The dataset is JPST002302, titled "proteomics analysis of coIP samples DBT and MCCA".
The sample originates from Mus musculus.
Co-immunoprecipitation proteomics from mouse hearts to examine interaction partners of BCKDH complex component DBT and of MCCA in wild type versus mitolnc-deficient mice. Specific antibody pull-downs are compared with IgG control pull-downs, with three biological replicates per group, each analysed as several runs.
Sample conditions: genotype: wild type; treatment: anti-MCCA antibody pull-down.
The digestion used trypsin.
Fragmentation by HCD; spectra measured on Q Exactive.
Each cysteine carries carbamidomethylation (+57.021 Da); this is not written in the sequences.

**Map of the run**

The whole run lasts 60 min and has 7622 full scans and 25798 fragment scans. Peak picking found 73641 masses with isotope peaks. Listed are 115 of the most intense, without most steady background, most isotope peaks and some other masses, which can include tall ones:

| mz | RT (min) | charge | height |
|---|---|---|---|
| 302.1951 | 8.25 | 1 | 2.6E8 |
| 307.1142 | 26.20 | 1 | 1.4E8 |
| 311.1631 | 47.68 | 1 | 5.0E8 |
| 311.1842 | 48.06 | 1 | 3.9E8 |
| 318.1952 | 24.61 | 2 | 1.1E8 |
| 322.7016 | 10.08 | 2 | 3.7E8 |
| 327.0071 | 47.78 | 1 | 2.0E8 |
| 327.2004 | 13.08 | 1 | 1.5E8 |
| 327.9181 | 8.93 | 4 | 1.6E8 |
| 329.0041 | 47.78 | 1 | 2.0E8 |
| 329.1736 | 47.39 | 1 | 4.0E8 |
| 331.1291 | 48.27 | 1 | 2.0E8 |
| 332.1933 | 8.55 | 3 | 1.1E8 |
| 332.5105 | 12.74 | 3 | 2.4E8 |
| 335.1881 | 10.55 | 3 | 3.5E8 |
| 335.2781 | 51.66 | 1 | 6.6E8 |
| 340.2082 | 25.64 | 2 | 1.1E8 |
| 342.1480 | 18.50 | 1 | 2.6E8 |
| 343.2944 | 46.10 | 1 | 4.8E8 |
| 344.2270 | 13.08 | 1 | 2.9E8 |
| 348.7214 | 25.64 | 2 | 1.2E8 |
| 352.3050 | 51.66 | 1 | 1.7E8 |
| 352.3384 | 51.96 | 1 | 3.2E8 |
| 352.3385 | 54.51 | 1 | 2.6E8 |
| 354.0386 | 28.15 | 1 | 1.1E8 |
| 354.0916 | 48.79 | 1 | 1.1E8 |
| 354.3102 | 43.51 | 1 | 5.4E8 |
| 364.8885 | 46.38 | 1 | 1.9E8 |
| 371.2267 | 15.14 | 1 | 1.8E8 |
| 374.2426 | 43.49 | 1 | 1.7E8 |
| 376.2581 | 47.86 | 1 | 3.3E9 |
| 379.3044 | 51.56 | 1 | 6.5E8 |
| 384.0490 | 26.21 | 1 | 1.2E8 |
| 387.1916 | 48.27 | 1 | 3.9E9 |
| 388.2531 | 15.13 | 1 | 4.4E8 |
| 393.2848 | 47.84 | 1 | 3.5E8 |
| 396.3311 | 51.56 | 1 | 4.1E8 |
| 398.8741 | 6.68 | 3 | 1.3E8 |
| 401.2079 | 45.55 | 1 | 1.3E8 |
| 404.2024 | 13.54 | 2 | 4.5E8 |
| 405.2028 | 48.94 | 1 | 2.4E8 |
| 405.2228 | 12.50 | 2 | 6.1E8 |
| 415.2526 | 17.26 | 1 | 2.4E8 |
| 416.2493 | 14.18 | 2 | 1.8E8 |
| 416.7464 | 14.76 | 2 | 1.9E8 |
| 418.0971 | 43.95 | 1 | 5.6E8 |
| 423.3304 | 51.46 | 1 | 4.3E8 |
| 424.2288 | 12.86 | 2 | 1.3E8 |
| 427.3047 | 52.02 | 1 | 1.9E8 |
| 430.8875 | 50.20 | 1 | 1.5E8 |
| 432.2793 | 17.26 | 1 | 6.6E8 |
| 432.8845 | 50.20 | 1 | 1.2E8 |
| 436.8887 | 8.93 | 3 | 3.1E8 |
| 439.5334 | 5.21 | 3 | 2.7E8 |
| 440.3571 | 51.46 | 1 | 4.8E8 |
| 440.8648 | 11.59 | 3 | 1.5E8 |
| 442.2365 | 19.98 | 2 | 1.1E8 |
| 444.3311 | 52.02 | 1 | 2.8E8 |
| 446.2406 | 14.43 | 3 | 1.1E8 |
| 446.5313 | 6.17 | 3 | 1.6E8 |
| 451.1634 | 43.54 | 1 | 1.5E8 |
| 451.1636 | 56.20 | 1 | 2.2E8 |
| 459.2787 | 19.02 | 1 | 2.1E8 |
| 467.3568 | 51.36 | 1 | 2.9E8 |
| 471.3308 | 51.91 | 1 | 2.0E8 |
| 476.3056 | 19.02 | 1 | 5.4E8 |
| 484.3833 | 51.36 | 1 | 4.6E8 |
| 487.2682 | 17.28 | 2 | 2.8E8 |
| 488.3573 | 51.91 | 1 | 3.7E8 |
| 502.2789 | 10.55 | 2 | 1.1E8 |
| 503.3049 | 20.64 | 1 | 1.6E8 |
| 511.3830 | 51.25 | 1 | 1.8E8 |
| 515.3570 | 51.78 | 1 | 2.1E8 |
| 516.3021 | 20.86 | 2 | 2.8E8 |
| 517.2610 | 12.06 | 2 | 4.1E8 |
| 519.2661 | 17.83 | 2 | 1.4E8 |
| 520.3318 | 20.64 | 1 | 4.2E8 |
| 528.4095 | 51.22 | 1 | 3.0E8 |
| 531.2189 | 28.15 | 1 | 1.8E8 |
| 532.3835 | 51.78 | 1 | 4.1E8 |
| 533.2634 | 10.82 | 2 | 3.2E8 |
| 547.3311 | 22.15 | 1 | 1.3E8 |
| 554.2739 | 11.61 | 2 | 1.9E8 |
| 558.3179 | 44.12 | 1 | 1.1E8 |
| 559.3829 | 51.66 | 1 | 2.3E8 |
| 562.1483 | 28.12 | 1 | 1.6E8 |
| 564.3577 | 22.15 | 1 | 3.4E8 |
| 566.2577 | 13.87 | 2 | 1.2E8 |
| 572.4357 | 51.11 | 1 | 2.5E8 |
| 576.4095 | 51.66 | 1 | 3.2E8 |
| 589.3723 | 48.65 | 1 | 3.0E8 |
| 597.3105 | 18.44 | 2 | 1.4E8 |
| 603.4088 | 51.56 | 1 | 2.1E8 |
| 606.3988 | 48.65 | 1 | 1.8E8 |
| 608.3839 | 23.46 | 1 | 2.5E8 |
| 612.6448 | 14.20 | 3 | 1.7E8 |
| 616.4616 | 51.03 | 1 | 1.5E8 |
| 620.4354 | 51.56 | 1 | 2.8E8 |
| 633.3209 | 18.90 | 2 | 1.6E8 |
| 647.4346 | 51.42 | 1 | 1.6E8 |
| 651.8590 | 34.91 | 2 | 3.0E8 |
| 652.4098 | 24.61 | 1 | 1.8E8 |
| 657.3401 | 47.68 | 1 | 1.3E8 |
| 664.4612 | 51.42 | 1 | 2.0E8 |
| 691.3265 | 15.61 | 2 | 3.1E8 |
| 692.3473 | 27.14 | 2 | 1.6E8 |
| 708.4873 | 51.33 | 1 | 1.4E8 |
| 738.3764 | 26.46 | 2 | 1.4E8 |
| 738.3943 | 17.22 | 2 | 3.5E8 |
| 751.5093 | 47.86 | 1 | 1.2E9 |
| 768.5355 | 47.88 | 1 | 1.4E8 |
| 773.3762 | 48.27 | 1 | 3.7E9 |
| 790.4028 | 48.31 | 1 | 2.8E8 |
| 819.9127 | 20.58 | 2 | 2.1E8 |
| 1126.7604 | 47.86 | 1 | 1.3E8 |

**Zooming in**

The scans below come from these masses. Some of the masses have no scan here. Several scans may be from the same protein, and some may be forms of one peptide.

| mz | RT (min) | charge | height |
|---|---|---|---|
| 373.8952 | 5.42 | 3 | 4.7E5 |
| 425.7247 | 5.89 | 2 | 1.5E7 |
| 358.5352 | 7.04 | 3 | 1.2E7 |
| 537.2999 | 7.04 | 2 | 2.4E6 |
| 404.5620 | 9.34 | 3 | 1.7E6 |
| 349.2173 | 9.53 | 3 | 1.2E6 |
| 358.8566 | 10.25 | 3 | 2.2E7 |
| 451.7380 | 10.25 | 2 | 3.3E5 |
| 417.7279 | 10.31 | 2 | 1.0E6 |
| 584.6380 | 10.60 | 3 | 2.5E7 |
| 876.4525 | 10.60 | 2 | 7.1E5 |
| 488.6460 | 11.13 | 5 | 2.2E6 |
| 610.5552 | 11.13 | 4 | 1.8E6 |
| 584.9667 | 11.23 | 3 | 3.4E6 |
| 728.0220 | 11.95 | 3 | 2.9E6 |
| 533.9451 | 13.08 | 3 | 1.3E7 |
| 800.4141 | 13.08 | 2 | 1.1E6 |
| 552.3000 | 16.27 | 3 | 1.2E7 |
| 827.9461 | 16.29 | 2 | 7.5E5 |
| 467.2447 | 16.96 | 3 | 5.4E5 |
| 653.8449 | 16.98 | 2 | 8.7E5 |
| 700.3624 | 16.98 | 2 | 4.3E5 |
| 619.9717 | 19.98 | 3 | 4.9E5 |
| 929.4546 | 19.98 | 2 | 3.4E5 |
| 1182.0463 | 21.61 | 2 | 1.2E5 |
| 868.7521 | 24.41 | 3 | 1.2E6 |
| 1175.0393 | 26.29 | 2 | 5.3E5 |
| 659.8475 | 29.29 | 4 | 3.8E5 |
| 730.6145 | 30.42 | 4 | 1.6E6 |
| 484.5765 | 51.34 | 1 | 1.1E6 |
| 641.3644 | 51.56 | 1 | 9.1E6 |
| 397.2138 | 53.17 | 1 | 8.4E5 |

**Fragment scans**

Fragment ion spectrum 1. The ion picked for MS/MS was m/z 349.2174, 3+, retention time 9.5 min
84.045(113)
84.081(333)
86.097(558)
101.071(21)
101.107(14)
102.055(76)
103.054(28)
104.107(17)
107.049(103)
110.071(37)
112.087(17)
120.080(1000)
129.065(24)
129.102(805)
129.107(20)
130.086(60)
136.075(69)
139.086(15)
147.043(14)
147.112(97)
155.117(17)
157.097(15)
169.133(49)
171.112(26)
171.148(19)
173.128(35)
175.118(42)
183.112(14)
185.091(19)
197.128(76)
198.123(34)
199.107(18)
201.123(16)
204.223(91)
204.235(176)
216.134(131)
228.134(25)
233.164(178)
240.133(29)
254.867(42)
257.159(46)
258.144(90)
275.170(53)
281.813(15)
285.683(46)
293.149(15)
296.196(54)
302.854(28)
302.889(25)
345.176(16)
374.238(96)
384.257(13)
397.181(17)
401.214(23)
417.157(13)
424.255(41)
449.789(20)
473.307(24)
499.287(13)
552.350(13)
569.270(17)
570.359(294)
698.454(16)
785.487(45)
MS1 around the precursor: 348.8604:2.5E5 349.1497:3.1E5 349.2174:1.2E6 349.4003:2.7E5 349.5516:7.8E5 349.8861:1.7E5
Interpreted peaks:
84.045  Q-NH3 immonium
84.081  K-NH3 immonium
86.097  L/I immonium
101.071  Q immonium
101.107  K immonium
120.080  F immonium
129.102  y1-H2O
130.086  y1-NH3
147.112  y1
169.133  PV-CO internal
173.128  IS-CO internal
183.112  IS-H2O internal
197.128  PV internal
198.123  SK-H2O internal
201.123  IS internal
216.134  SK internal
228.134  VQ internal
233.164  a2
257.159  y2-H2O
258.144  y2-NH3
275.170  y2
285.683  y5++
296.196  PVV internal
374.238  y3
424.255  PVVQ internal
449.789  y8++
473.307  y4
570.359  y5
698.454  y6
785.487  y7
Best candidate: FISKPVVQK
Match confidence: high, 99%

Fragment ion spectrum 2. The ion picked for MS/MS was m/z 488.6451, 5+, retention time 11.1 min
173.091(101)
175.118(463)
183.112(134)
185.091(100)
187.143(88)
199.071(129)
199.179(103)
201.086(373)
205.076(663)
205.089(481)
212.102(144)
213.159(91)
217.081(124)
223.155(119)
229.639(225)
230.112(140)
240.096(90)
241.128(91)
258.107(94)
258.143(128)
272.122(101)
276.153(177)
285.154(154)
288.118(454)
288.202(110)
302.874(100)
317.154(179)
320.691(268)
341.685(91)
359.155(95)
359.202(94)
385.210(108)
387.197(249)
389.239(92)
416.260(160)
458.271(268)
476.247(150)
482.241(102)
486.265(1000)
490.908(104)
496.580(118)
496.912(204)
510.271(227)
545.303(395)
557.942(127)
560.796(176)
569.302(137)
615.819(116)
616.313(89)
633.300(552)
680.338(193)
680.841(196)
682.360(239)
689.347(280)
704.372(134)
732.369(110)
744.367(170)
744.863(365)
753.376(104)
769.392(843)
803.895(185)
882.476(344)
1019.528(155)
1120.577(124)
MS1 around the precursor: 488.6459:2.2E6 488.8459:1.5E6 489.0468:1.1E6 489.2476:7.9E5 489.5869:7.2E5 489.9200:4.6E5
Interpreted peaks:
175.118  y1
212.102  TQ-H2O internal
230.112  TQ internal
240.096  QE-H2O internal
241.128  b2-NH3
258.107  QE internal
288.202  y2
317.154  b5++
341.685  y5++
359.155  TQE internal
359.202  a3
387.197  b3
416.260  y3
458.271  a4
486.265  b4
510.271  y8++
545.303  y4
560.796  y9++
569.302  b5-CH4SO
615.819  y10-H2O++
616.313  y10-NH3++
633.300  b5
680.338  y11-H2O++
680.841  y11-H2O++ iso1
682.360  y5
689.347  y11++
704.372  a6
732.369  b6
744.367  y12-H2O++
744.863  y12-NH3++
753.376  y12++
769.392  y6
803.895  y13++
882.476  y7
1019.528  y8
1120.577  y9
Best candidate: TREVM(ox)VTTQEQTHISHEQIR
Match confidence: high, 99%

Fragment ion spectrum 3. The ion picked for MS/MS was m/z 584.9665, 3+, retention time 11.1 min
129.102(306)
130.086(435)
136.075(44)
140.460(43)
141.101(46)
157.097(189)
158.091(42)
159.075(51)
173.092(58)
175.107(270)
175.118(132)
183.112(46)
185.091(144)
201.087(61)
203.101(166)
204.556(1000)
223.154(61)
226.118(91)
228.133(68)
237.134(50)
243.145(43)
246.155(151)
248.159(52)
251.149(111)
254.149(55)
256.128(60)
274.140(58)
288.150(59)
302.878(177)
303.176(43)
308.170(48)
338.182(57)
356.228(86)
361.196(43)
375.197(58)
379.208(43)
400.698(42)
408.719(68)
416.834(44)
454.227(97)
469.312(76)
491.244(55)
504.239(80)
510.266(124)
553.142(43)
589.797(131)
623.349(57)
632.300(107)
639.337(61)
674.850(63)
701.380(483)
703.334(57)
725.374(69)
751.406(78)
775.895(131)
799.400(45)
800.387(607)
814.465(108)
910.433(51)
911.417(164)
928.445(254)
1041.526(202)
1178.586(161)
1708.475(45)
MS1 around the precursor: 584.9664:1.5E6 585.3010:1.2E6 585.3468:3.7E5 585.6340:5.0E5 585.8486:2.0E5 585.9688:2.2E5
Interpreted peaks:
158.091  y1-NH3
175.107  a2
175.118  y1
185.091  b2-H2O
203.101  b2
246.155  y2
256.128  TTA-H2O internal
274.140  TTA internal
308.170  AVH internal
375.197  y3
379.208  HIQ internal
400.698  y7++
504.239  y4
589.797  y10++
632.300  y5
639.337  y11++
674.850  y12++
703.334  y6
725.374  y13++
775.895  y14++
800.387  y7
910.433  y8-H2O
911.417  y8-NH3
928.445  y8
1041.526  y9
1178.586  y10
Best candidate: TTTTAVHIQPAQEQ(deam)AR
Match confidence: high, 99%

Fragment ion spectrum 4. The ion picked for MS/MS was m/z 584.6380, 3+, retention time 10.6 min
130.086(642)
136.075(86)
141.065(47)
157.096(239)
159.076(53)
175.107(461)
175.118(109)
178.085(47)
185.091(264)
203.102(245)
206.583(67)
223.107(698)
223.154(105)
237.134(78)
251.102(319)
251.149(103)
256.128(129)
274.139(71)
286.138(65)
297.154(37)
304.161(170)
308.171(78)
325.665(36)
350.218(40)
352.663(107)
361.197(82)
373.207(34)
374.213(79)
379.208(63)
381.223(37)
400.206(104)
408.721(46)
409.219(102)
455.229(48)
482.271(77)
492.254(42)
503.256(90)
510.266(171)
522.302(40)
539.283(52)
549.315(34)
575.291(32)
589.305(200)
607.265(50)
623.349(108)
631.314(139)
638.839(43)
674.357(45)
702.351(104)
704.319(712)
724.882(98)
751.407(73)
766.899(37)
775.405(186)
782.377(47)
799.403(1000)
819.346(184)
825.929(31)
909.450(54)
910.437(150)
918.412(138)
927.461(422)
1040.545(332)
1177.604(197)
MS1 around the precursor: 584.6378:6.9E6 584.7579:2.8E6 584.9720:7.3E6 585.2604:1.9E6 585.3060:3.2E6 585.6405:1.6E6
Relative to scan 3, the neutral mass is about 0.99 Da lighter. Shared peaks include that scan's b2 and y1. Moved by the same mass: that scan's y3 to 374.213, y4 to 503.256, y5 to 631.314, y6 to 702.351, y7 to 799.403.
Interpreted peaks:
175.107  a2
175.118  y1
185.091  b2-H2O
203.102  b2
223.154  HI-CO internal
237.134  VH internal
251.149  HI internal
256.128  TTA-H2O internal
274.139  TTA internal
286.138  b3-H2O
297.154  QPA internal
308.171  AVH internal
350.218  VHI internal
373.207  TTAV internal
374.213  y3
379.208  HIQ internal
400.206  y7++
409.219  TAVH internal
455.229  y8-H2O++
503.256  y4
589.305  y10++
631.314  y5
638.839  y11++
674.357  y12++
702.351  y6
724.882  y13++
766.899  y14-NH3++
775.405  y14++
782.377  y7-NH3
799.403  y7
825.929  y15++
909.450  y8-H2O
910.437  y8-NH3
927.461  y8
1040.545  y9
1177.604  y10
Best candidate: TTTTAVHIQPAQEQAR
Match confidence: high, 99%

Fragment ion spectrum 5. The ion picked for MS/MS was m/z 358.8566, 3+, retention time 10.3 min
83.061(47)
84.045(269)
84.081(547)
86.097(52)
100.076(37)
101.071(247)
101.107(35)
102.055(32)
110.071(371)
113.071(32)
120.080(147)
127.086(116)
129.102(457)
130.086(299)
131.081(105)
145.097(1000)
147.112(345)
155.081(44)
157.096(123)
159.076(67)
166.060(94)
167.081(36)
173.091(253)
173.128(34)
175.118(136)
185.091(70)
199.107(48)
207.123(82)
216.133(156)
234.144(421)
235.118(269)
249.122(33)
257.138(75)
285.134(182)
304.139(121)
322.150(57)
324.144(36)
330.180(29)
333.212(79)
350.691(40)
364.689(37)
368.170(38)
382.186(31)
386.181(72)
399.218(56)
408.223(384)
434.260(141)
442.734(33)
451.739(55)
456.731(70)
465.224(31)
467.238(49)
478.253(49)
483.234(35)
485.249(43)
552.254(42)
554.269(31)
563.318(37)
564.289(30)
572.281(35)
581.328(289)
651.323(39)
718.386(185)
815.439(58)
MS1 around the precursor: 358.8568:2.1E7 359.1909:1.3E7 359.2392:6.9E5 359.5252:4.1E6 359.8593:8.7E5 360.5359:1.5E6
Interpreted peaks:
84.081  K-NH3 immonium
101.107  K immonium
110.071  H immonium
120.080  F immonium
129.102  y1-H2O
130.086  y1-NH3
131.081  AS-CO internal
145.097  a2
147.112  y1
155.081  b2-H2O
157.096  SP-CO internal
159.076  AS internal
167.081  SP-H2O internal
173.091  b2
185.091  SP internal
207.123  PH-CO internal
216.133  y2-H2O
234.144  y2
235.118  PH internal
249.122  FT internal
257.138  HF-CO internal
285.134  HF internal
304.139  SPH-H2O internal
322.150  SPH internal
333.212  y3
350.691  y6-H2O++
368.170  HFT-H2O internal
382.186  PHF internal
386.181  HFT internal
399.218  y7-H2O++
408.223  y7++
434.260  y4
442.734  y8-H2O++
451.739  y8++
478.253  y9-H2O++
483.234  PHFT internal
485.249  HFTV internal
563.318  y5-H2O
581.328  y5
718.386  y6
815.439  y7
Best candidate: TASPHFTVSK
Match confidence: high, 99%

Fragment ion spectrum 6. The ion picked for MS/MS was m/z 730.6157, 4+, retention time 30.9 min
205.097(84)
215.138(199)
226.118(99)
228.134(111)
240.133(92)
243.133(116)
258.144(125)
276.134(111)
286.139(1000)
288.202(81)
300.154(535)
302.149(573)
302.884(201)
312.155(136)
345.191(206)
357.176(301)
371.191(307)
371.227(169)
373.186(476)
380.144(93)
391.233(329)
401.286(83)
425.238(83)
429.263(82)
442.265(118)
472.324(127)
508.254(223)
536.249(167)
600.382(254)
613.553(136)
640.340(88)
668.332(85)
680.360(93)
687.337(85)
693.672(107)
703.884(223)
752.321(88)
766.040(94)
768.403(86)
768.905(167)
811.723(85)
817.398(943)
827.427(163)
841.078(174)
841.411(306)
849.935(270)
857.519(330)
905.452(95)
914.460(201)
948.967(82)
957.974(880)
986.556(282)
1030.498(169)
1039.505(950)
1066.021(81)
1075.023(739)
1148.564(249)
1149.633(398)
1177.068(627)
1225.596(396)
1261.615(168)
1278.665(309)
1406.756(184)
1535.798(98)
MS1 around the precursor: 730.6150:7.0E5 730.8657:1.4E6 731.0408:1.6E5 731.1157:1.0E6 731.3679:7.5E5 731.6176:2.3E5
Interpreted peaks:
205.097  GF internal
215.138  EI-CO internal
226.118  APG internal
243.133  EI internal
258.144  a3
276.134  GFA internal
286.139  b3
288.202  y2
300.154  GEI internal
302.149  PGF internal
371.191  GEIA internal
373.186  APGF internal
380.144  YSE internal
401.286  y3
429.263  y7++
472.324  y4
536.249  PGFAY internal
600.382  y5
703.884  y11++
766.040  y18+++
768.403  y12++
817.398  y20+++
841.078  y21+++
841.411  y21+++ iso1
849.935  y13++
857.519  y7
905.452  y14-H2O++
914.460  y14++
948.967  y15-H2O++
957.974  y15++
986.556  y8
1030.498  y16-H2O++
1039.505  y16++
1066.021  y17-H2O++
1075.023  y17++
1148.564  y18++
1149.633  y9
1177.068  y19++
1225.596  y20++
1278.665  y10
1406.756  y11
1535.798  y12
Best candidate: VGEIAPGFAYSEYEKEYEKEQALIR
Match confidence: high, 99%

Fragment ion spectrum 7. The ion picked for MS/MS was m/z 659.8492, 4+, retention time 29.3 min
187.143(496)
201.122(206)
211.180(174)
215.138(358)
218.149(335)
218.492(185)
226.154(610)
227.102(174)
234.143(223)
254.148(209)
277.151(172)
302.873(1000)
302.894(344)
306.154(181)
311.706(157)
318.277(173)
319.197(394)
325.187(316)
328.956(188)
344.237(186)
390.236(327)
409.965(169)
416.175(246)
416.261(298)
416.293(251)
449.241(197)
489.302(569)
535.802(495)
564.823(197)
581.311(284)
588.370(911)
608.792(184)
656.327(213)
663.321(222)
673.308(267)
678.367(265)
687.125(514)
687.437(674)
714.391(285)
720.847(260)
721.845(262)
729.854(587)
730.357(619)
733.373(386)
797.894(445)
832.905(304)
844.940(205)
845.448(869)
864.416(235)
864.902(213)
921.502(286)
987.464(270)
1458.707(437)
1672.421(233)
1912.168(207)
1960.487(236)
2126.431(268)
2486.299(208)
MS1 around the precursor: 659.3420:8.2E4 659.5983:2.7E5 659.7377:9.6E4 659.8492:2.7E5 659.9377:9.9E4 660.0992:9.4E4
Interpreted peaks:
187.143  a2
201.122  y2-NH3
215.138  b2
218.149  y2
319.197  y3
325.187  b3-H2O
390.236  y4
489.302  y5
588.370  y6
656.327  b11-H2O++
687.437  y7
720.847  b12-H2O++
729.854  b12++
730.357  b12++ iso1
921.502  y9
1458.707  b12
Best candidate: ITQETIRQETEEIAASM(ox)VVVATAK via the M+2 peak
Match confidence: fairly high, 90%

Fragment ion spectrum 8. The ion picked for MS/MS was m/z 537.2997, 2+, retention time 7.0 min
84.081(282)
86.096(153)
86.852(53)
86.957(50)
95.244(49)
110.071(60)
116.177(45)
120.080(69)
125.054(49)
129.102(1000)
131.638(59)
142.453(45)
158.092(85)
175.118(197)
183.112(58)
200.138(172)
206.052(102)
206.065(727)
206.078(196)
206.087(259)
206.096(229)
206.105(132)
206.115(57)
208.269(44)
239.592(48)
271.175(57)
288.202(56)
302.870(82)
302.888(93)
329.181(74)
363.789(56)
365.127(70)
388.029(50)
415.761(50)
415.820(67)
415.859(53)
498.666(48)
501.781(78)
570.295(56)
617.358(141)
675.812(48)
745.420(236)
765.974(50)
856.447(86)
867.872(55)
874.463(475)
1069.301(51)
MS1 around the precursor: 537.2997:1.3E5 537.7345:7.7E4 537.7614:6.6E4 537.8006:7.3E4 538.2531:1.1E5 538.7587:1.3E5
Interpreted peaks:
84.081  K-NH3 immonium
86.096  L/I immonium
158.092  y1-NH3
175.118  y1
183.112  b2-NH3
200.138  b2
271.175  y2-NH3
288.202  y2
329.181  b3
501.781  y8++
617.358  y5
745.420  y6
856.447  y7-H2O
874.463  y7
Best candidate: AKEQETVLR
Match confidence: high, 99%

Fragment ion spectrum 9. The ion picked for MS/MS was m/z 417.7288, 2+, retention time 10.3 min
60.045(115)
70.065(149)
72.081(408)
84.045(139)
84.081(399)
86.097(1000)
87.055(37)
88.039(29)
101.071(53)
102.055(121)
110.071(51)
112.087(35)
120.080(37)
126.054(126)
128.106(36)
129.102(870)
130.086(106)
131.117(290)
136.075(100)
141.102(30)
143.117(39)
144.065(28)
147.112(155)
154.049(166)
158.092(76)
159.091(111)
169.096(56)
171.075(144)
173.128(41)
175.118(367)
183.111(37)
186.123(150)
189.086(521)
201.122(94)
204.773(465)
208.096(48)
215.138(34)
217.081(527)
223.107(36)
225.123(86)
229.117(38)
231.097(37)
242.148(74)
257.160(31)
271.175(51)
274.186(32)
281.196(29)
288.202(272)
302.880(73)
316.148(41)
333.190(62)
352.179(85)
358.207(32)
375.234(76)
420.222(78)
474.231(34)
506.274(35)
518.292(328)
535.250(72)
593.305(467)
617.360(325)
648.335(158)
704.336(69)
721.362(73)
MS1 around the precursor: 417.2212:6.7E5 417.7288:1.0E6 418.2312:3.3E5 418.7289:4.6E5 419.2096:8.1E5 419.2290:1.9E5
Interpreted peaks:
60.045  S immonium
72.081  V immonium
84.045  Q-NH3 immonium
86.097  L/I immonium
101.071  Q immonium
112.087  R-NH3 immonium
158.092  y1-NH3
175.118  y1
225.123  b2-NH3
242.148  b2
257.160  y2-NH3
274.186  y2
352.179  y6-H2O++
358.207  y3-NH3
375.234  y3
506.274  y4
593.305  y5
704.336  y6-NH3
721.362  y6
Best candidate: LQSMTVR
Match confidence: high, 99%

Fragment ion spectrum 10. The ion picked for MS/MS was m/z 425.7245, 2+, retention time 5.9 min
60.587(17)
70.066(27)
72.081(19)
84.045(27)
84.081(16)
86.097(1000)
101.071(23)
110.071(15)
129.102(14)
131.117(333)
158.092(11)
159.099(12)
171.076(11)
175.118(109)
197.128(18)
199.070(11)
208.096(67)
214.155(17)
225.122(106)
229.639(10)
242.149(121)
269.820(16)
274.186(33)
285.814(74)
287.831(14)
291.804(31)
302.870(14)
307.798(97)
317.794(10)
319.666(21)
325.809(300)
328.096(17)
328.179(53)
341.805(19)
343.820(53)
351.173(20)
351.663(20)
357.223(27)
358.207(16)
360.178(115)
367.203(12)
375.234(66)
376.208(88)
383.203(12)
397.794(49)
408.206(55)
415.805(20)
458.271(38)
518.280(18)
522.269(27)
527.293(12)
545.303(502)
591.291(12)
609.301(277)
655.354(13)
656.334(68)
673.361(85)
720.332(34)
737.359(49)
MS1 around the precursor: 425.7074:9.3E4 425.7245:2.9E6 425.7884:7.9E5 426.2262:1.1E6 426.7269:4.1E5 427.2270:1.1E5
Against scan 9, the neutral mass is about 15.99 Da heavier. The peaks in common include that scan's b2, y1, y2 and y3. Moved by the same mass: that scan's y4 to 522.269, y5 to 609.301, y6 to 737.359.
Interpreted peaks:
72.081  V immonium
84.045  Q-NH3 immonium
86.097  L/I immonium
101.071  Q immonium
158.092  y1-NH3
175.118  y1
214.155  a2
225.122  b2-NH3
242.149  b2
274.186  y2
357.223  y3-H2O
358.207  y3-NH3
360.178  y6-H2O++
375.234  y3
458.271  y4-CH4SO
522.269  y4
545.303  y5-CH4SO
591.291  y5-H2O
609.301  y5
673.361  y6-CH4SO
720.332  y6-NH3
737.359  y6
Best candidate: LQSM(ox)TVR
Match confidence: high, 99%

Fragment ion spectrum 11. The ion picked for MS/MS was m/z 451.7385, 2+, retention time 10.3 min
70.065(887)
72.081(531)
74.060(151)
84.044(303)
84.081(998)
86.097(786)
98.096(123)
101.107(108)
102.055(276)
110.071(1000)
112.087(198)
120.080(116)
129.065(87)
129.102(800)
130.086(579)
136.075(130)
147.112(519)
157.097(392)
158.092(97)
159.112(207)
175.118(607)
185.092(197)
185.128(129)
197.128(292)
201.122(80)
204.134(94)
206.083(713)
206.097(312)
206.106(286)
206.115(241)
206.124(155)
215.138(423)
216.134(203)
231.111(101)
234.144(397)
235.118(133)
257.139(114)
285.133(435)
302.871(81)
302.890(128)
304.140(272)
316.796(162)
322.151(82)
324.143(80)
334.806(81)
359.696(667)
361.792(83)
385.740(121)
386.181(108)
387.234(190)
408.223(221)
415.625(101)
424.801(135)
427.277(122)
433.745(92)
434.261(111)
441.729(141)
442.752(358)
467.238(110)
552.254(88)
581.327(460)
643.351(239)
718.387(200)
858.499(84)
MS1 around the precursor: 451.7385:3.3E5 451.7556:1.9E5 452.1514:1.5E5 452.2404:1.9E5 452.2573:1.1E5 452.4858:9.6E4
Compared with scan 5, this peptide measures about 172.09 Da lighter. The two peak together, so the shorter may have broken off the longer in the ion source. Recurring here: that scan's y1, y2, y4, y5, y6 and y7++.
Interpreted peaks:
70.065  P immonium
72.081  V immonium
74.060  T immonium
84.081  K-NH3 immonium
101.107  K immonium
110.071  H immonium
120.080  F immonium
129.102  y1-H2O
130.086  y1-NH3
147.112  y1
157.097  a2
185.092  b2
216.134  y2-H2O
234.144  y2
304.140  b3-H2O
322.151  b3
359.696  y6++
386.181  HFT internal
408.223  y7++
434.261  y4
552.254  b5-H2O
581.327  y5
718.387  y6
Best candidate: SPHFTVSK
Match confidence: high, 99%

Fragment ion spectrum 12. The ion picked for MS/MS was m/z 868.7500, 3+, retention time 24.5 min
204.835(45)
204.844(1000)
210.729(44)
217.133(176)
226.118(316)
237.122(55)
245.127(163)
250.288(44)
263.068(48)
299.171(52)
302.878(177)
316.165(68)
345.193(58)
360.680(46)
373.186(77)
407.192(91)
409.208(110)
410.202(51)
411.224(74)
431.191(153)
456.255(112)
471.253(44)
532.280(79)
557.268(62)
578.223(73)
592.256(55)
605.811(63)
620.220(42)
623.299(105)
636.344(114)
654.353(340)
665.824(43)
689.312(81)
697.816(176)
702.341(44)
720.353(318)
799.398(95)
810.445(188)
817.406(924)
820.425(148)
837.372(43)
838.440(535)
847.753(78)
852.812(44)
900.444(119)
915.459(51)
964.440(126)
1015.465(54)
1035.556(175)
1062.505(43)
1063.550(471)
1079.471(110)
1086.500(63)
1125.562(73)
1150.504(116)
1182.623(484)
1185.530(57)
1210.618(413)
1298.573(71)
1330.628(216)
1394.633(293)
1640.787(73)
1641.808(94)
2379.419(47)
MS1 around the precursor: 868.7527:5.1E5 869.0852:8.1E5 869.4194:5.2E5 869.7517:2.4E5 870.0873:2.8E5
Interpreted peaks:
217.133  FP-CO internal
226.118  PQ internal
245.127  FP internal
263.068  DM(ox) internal
316.165  PFA internal
360.680  y6++
373.186  PQF internal
407.192  PPPD internal
409.208  y7++
410.202  PSPQ internal
411.224  y3
431.191  PFAD internal
456.255  b4
532.280  b10++
557.268  PSPQF internal
578.223  PFADM(ox) internal
605.811  b11++
623.299  y5
636.344  b6-H2O
654.353  b6
697.816  y12++
702.341  y6-H2O
720.353  y6
799.398  y7-H2O
810.445  a8
817.406  y7
820.425  b8-H2O
838.440  b8
900.444  y8-CH4SO
964.440  y8
1015.465  y9-CH4SO
1035.556  a10
1063.550  b10
1079.471  y9
1086.500  y10-CH4SO
1150.504  y10
1182.623  a11
1210.618  b11
1330.628  y12-CH4SO
1394.633  y12
1640.787  b15
Best candidate: VRAEPTPSPQFPFADM(ox)PPPDTYK
Match confidence: high, 99%

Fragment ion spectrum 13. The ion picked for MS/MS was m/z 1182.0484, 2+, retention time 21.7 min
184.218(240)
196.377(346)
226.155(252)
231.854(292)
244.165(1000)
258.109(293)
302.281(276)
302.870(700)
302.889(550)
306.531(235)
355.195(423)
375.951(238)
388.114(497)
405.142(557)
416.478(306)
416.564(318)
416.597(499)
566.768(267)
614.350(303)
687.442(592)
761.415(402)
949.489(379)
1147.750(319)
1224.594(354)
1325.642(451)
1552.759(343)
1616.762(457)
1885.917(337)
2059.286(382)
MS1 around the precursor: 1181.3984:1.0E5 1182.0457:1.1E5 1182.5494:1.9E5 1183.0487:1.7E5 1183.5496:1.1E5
Interpreted peaks:
226.155  y2-H2O
244.165  y2
355.195  y3-H2O
405.142  QEM(ox) internal
614.350  y5
761.415  y6
949.489  y8
1224.594  y10
1325.642  y11
1552.759  y13-CH4SO
1616.762  y13
Best candidate: TQQEM(ox)LYQTQM(ox)STFIQEPK
Match confidence: fairly high, 90%

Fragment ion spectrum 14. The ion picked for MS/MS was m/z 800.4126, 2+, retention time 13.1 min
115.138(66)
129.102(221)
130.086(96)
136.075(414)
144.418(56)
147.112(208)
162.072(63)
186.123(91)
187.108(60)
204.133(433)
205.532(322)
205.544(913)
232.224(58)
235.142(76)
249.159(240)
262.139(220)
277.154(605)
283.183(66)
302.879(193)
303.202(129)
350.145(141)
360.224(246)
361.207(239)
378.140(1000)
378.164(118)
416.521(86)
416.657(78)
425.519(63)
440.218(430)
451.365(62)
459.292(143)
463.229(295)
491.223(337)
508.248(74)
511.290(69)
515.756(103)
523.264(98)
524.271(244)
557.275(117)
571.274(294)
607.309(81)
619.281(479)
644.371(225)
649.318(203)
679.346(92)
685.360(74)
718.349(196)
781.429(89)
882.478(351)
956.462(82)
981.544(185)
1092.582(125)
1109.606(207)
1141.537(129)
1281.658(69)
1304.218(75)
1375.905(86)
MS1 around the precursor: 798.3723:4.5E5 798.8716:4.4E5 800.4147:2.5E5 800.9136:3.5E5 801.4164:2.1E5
Interpreted peaks:
129.102  y1-H2O
130.086  y1-NH3
147.112  y1
186.123  y2-H2O
187.108  y2-NH3
204.133  y2
303.202  y3
350.145  a3
360.224  y4
378.140  b3
459.292  y5
463.229  a4
491.223  b4
508.248  EHIQ internal
571.274  b10++
619.281  b5
644.371  y7
649.318  b12++
718.349  b6
781.429  y8
882.478  y9
956.462  b8
981.544  y10
1092.582  y11-NH3
1109.606  y11
1141.537  b10
Best candidate: (pyro)-QEHIQVTHGQVGVGK
Match confidence: high, 99%

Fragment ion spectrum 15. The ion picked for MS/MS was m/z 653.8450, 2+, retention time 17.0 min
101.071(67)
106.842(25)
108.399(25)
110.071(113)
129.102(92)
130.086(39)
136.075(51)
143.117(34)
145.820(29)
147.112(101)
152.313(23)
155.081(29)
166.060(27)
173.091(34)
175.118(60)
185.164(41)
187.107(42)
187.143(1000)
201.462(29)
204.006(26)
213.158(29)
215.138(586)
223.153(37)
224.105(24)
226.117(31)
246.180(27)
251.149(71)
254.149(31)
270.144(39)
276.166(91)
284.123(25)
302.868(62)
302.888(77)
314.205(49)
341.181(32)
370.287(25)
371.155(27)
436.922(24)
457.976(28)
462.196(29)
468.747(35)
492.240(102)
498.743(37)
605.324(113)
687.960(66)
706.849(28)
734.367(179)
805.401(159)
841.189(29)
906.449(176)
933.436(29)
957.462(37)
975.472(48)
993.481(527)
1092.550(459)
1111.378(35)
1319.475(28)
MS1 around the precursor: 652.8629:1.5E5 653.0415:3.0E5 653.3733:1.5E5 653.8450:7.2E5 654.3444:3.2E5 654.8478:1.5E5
Interpreted peaks:
155.081  TA-H2O internal
173.091  TA internal
175.118  y1
185.164  IV-CO internal
187.107  VS internal
187.143  a2
213.158  IV internal
215.138  b2
276.166  y2
314.205  b3
492.240  y4
605.324  y5
734.367  y6
805.401  y7
906.449  y8
975.472  y9-H2O
993.481  y9
1092.550  y10
Best candidate: TIVSTAQ(deam)ISETR
Match confidence: high, 99%

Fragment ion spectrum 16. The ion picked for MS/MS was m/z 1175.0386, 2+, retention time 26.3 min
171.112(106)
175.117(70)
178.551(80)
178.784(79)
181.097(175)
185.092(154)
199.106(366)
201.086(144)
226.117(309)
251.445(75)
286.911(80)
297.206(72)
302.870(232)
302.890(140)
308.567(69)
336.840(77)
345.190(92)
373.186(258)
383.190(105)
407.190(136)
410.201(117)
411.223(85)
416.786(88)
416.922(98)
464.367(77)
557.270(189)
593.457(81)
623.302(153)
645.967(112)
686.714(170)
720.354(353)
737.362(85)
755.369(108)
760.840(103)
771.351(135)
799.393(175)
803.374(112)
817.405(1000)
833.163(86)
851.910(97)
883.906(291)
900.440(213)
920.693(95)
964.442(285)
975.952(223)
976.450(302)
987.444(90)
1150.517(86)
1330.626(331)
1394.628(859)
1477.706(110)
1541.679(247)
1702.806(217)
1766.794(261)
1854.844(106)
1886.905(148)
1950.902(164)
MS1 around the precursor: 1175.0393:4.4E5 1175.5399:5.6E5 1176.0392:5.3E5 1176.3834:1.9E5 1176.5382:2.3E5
Compared with scan 12, the neutral mass is about 255.17 Da lighter. The peaks in common include scan 12's y3, y5, y6, y7, y8, y10 and y12. Shifted by that mass: that scan's b4 to 201.086 (b2 here).
Interpreted peaks:
171.112  PT-CO internal
181.097  PT-H2O internal
185.092  PS internal
199.106  PT internal
201.086  b2
226.117  PQ internal
373.186  PQF internal
383.190  PTPS internal
407.190  PPPD internal
410.201  PSPQ internal
411.223  y3
557.270  PSPQF internal
623.302  y5
720.354  y6
771.351  y13++
799.393  y7-H2O
817.405  y7
851.910  y15-CH4SO++
883.906  y15++
900.440  y8-CH4SO
964.442  y8
975.952  y17++
976.450  y17++ iso1
1150.517  y10
1330.626  y12-CH4SO
1394.628  y12
1541.679  y13
1702.806  y15-CH4SO
1766.794  y15
1950.902  y17
Best candidate: AEPTPSPQFPFADM(ox)PPPDTYK
Match confidence: high, 99%

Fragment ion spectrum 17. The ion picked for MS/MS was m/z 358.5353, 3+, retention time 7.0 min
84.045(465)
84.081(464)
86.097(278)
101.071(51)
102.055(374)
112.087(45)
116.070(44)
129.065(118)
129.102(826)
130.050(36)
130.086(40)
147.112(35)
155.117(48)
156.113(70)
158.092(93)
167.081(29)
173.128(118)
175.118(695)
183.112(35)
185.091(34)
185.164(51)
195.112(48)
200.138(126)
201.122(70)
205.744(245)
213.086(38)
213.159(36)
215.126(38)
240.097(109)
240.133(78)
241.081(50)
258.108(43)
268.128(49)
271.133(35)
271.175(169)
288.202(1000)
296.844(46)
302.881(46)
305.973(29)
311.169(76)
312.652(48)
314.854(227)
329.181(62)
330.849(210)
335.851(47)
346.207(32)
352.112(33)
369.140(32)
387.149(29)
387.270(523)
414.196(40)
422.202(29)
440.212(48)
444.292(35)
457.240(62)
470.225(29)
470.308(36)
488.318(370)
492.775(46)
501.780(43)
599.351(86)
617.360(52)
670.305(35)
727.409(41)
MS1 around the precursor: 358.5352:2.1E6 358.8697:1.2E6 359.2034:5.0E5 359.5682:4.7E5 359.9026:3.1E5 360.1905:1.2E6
Same neutral mass as scan 8, at another charge and at about the same time. Recurring here: scan 8's b2, b3, y1, y2, y5 and y8++.
Interpreted peaks:
84.045  E-H2O immonium
84.081  K-NH3 immonium
86.097  L/I immonium
101.071  Q immonium
102.055  E immonium
112.087  R-NH3 immonium
158.092  y1-NH3
173.128  TV-CO internal
175.118  y1
183.112  b2-NH3
185.164  VL-CO internal
200.138  b2
201.122  TV internal
213.159  VL internal
240.097  EQ-H2O internal
258.108  EQ internal
271.175  y2-NH3
288.202  y2
311.169  b3-H2O
329.181  b3
369.140  EQE-H2O internal
387.149  EQE internal
387.270  y3
440.212  b4-NH3
457.240  b4
470.308  y4-H2O
488.318  y4
492.775  y8-H2O++
501.780  y8++
599.351  y5-H2O
617.360  y5
670.305  b6-NH3
727.409  y6-H2O
Best candidate: AKEQETVLR
Match confidence: high, 99%

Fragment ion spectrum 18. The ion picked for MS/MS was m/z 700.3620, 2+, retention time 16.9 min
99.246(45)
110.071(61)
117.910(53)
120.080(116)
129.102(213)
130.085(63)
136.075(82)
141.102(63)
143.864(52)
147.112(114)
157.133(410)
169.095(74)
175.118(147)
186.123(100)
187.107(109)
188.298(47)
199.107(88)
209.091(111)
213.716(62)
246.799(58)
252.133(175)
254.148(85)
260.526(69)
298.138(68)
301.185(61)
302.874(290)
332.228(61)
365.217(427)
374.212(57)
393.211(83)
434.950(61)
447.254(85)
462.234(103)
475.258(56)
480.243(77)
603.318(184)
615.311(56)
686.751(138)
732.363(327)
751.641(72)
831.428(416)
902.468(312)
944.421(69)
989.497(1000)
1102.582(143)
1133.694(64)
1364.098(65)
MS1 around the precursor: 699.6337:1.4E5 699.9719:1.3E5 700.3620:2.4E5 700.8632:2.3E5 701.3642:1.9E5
Interpreted peaks:
141.102  PA-CO internal
169.095  PA internal
175.118  y1
199.107  a2
209.091  b2-H2O
298.138  b3
374.212  y3
393.211  b4-H2O
475.258  y4
480.243  b5-H2O
603.318  y5
732.363  y6
831.428  y7
902.468  y8
989.497  y9
1102.582  y10
Best candidate: EPAISAVEQTAQR
Match confidence: high, 99%

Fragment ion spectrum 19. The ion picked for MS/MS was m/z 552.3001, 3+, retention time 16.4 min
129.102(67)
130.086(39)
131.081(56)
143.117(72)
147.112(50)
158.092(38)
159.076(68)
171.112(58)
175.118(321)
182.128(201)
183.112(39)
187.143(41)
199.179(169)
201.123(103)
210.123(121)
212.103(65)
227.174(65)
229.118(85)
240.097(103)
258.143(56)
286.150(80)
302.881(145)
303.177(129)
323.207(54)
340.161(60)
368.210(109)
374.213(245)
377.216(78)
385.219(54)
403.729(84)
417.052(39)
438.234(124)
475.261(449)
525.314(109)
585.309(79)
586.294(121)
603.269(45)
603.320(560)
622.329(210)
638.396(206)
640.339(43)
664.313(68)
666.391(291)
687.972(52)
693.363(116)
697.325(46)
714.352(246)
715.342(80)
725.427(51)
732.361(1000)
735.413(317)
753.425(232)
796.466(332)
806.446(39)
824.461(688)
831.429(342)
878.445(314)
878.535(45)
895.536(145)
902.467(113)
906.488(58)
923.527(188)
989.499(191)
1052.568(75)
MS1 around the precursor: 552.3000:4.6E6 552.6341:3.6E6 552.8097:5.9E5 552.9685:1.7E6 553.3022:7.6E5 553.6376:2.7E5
Compared with scan 18, the neutral mass is about 255.17 Da heavier. The peaks in common include that scan's y1, y3, y4, y5, y6, y7, y8 and y9.
Interpreted peaks:
131.081  SA-CO internal
143.117  AV-CO internal
158.092  y1-NH3
159.076  SA internal
171.112  AV internal
175.118  y1
183.112  IS-H2O internal
201.123  IS internal
229.118  VE internal
258.143  SAV internal
286.150  y2-NH3
303.177  y2
368.210  b7-H2O++
374.213  y3
377.216  b7++
385.219  b3
403.729  b8-H2O++
475.261  y4
585.309  y5-H2O
586.294  y5-NH3
603.320  y5
638.396  a6
666.391  b6
714.352  y6-H2O
715.342  y6-NH3
725.427  a7
732.361  y6
735.413  b7-H2O
753.425  b7
796.466  a8
806.446  b8-H2O
824.461  b8
831.429  y7
895.536  a9
902.467  y8
923.527  b9
989.499  y9
1052.568  b10
Best candidate: VREPAISAVEQTAQR
Match confidence: high, 99%

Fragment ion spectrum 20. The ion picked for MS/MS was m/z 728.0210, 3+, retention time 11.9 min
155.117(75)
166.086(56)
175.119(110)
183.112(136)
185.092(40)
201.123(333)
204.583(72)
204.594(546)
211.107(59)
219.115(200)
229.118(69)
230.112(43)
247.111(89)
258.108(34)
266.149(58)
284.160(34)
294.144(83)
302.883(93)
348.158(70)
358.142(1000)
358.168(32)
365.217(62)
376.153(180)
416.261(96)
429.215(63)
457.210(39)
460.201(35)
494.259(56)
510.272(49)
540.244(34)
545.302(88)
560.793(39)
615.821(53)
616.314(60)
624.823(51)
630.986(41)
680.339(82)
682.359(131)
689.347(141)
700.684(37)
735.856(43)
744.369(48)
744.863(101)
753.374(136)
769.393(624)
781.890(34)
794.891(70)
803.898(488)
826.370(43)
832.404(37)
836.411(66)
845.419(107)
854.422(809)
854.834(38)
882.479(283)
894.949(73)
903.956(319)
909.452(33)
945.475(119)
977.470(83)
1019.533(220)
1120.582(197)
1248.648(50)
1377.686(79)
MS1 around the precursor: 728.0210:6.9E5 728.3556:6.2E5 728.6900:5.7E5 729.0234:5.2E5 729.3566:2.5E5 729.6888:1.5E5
Compared with scan 2, this peptide measures about 257.15 Da lighter. Shared peaks include scan 2's y7, y8, y8++, y9, y9++, y11++, y12++ and y13++. Shifted by that mass: that scan's b4 to 229.118 (b2 here), b5 to 376.153 (b3 here).
Interpreted peaks:
175.119  y1
201.123  a2
211.107  b2-H2O
219.115  VM(ox)-CO internal
229.118  b2
230.112  TQ internal
247.111  VM(ox) internal
258.108  QE internal
348.158  a3
358.142  b3-H2O
376.153  b3
416.261  y3
457.210  b4-H2O
460.201  TTQE internal
510.272  y8++
545.302  y4
560.793  y9++
615.821  y10-H2O++
616.314  y10-NH3++
624.823  y10++
680.339  y11-H2O++
682.359  y5
689.347  y11++
744.369  y12-H2O++
744.863  y12-NH3++
753.374  y12++
769.393  y6
794.891  y13-H2O++
803.898  y13++
845.419  y14-H2O++
854.422  y14++
882.479  y7
894.949  y15-H2O++
903.956  y15++
945.475  y16-CH4SO++
977.470  y16++
1019.533  y8
1120.582  y9
1248.648  y10
1377.686  y11
Best candidate: EVM(ox)VTTQEQTHISHEQIR
Match confidence: high, 99%

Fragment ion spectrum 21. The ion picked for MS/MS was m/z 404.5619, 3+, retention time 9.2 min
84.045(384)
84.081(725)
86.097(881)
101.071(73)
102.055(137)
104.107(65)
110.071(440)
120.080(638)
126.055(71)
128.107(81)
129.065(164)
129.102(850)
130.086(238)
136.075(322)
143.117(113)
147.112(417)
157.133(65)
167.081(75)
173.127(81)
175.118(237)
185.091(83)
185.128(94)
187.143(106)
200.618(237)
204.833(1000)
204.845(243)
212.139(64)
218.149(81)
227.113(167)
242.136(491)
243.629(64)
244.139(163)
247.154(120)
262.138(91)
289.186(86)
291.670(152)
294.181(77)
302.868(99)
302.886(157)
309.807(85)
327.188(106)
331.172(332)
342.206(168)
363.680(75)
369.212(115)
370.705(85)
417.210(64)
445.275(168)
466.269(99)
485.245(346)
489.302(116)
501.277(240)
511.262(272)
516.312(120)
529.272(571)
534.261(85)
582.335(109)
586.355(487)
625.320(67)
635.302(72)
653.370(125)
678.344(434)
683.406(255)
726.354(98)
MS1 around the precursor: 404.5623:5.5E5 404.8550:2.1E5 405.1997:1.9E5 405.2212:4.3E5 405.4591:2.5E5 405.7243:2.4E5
Interpreted peaks:
84.081  K-NH3 immonium
86.097  L/I immonium
129.102  y1-H2O
130.086  y1-NH3
147.112  y1
218.149  y2
227.113  b2-NH3
244.139  b2
289.186  y3
331.172  b3
342.206  y7++
369.212  PSIA internal
489.302  y5
501.277  a5
511.262  b5-H2O
529.272  b5
586.355  y6
683.406  y7
Best candidate: SRSPTPPSIAAK
Match confidence: high, 99%

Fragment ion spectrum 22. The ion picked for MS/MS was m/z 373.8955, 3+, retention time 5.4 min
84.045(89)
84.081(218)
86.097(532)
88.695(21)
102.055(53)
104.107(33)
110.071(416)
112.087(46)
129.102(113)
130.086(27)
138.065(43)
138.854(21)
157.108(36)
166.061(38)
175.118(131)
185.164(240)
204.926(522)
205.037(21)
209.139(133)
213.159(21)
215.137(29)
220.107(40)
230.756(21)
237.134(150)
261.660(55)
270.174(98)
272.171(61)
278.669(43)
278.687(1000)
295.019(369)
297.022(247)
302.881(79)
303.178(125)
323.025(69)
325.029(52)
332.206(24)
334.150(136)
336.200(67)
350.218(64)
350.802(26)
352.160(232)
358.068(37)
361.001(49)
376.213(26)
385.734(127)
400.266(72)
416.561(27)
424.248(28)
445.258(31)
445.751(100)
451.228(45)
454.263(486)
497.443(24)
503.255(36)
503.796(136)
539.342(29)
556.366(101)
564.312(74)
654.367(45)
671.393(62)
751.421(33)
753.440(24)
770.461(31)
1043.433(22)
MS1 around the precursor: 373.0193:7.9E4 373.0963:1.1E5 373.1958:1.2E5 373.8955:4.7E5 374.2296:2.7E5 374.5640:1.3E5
Interpreted peaks:
84.081  K-NH3 immonium
86.097  L/I immonium
110.071  H immonium
112.087  R-NH3 immonium
157.108  y1-H2O
175.118  y1
185.164  a2
209.139  VH-CO internal
213.159  b2
237.134  VH internal
270.174  y4-NH3++
272.171  y2
278.687  y4++
303.178  y7+++
332.206  b3-H2O
336.200  y5++
350.218  b3
352.160  HVD internal
385.734  y6++
445.258  y7-H2O++
445.751  y7-NH3++
451.228  VHVD internal
454.263  y7++
503.796  y8++
539.342  y4-NH3
556.366  y4
564.312  b5
654.367  y5-NH3
671.393  y5
753.440  y6-NH3
770.461  y6
Best candidate: LVHVDKRPR
Match confidence: high, 99%

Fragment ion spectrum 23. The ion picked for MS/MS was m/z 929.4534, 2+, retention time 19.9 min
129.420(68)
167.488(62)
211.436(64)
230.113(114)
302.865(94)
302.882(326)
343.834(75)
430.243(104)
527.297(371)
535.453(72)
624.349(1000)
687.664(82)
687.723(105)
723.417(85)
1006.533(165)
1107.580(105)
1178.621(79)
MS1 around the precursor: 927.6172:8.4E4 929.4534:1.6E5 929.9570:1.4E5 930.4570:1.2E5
Interpreted peaks:
230.113  b2
430.243  y3
527.297  y4
624.349  y5
723.417  y6
1006.533  y9
1107.580  y10
1178.621  y11
Best candidate: TQTTTM(ox)ATGPEVPPPWK
Match confidence: high, 99%

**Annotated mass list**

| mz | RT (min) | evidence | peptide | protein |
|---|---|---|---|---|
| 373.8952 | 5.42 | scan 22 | LVHVDKRPR | Ttn |
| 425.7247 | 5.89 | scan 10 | LQSM(ox)TVR | Ttn |
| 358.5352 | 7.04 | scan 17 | AKEQETVLR | Ttn |
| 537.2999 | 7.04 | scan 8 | AKEQETVLR | Ttn |
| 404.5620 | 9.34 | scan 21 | SRSPTPPSIAAK | Ttn |
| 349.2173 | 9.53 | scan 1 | FISKPVVQK | Ttn |
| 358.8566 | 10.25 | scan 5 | TASPHFTVSK | Ttn |
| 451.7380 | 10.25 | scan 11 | SPHFTVSK | Ttn |
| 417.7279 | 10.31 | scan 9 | LQSMTVR | Ttn |
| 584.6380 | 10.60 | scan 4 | TTTTAVHIQPAQEQAR | Ttn |
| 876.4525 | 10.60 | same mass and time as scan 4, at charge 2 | TTTTAVHIQPAQEQAR | Ttn |
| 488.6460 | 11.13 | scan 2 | TREVM(ox)VTTQEQTHISHEQIR | Ttn |
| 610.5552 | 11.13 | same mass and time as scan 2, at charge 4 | TREVM(ox)VTTQEQTHISHEQIR | Ttn |
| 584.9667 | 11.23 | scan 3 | TTTTAVHIQPAQEQ(deam)AR | Ttn |
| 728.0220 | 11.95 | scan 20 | EVM(ox)VTTQEQTHISHEQIR | Ttn |
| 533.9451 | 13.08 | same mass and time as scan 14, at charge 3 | (pyro)-QEHIQVTHGQVGVGK | Ttn |
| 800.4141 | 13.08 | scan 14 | (pyro)-QEHIQVTHGQVGVGK | Ttn |
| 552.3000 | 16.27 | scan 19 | VREPAISAVEQTAQR | Ttn |
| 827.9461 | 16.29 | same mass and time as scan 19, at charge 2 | VREPAISAVEQTAQR | Ttn |
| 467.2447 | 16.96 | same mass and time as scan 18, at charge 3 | EPAISAVEQTAQR | Ttn |
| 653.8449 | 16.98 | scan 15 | TIVSTAQ(deam)ISETR | Ttn |
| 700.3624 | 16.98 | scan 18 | EPAISAVEQTAQR | Ttn |
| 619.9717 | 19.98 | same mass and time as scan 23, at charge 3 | TQTTTM(ox)ATGPEVPPPWK | Ttn |
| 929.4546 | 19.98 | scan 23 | TQTTTM(ox)ATGPEVPPPWK | Ttn |
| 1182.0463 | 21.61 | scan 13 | TQQEM(ox)LYQTQM(ox)STFIQEPK | Ttn |
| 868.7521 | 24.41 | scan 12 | VRAEPTPSPQFPFADM(ox)PPPDTYK | Ttn |
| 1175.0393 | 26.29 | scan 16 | AEPTPSPQFPFADM(ox)PPPDTYK | Ttn |
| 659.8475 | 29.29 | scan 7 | ITQETIRQETEEIAASM(ox)VVVATAK via the M+2 peak | Ttn |
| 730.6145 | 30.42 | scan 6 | VGEIAPGFAYSEYEKEYEKEQALIR | Ttn |
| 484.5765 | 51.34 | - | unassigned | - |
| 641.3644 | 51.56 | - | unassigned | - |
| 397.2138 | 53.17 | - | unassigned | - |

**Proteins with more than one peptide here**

- Scans 1, 2, 3, 4, 5, 6, 7, 8, 9, 10, 11, 12, 13, 14, 15, 16, 17, 18, 19, 20, 21, 22 and 23: 20 peptides of Titin (Ttn, A2ASS6). These scans cover residues 110-116, 206-217, 262-273, 329-345, 437-467, 494-513, 551-574, 667-675, 684-698, 803-821, 872-894, 1086-1094 and 1185-1228 of its 35213 residues.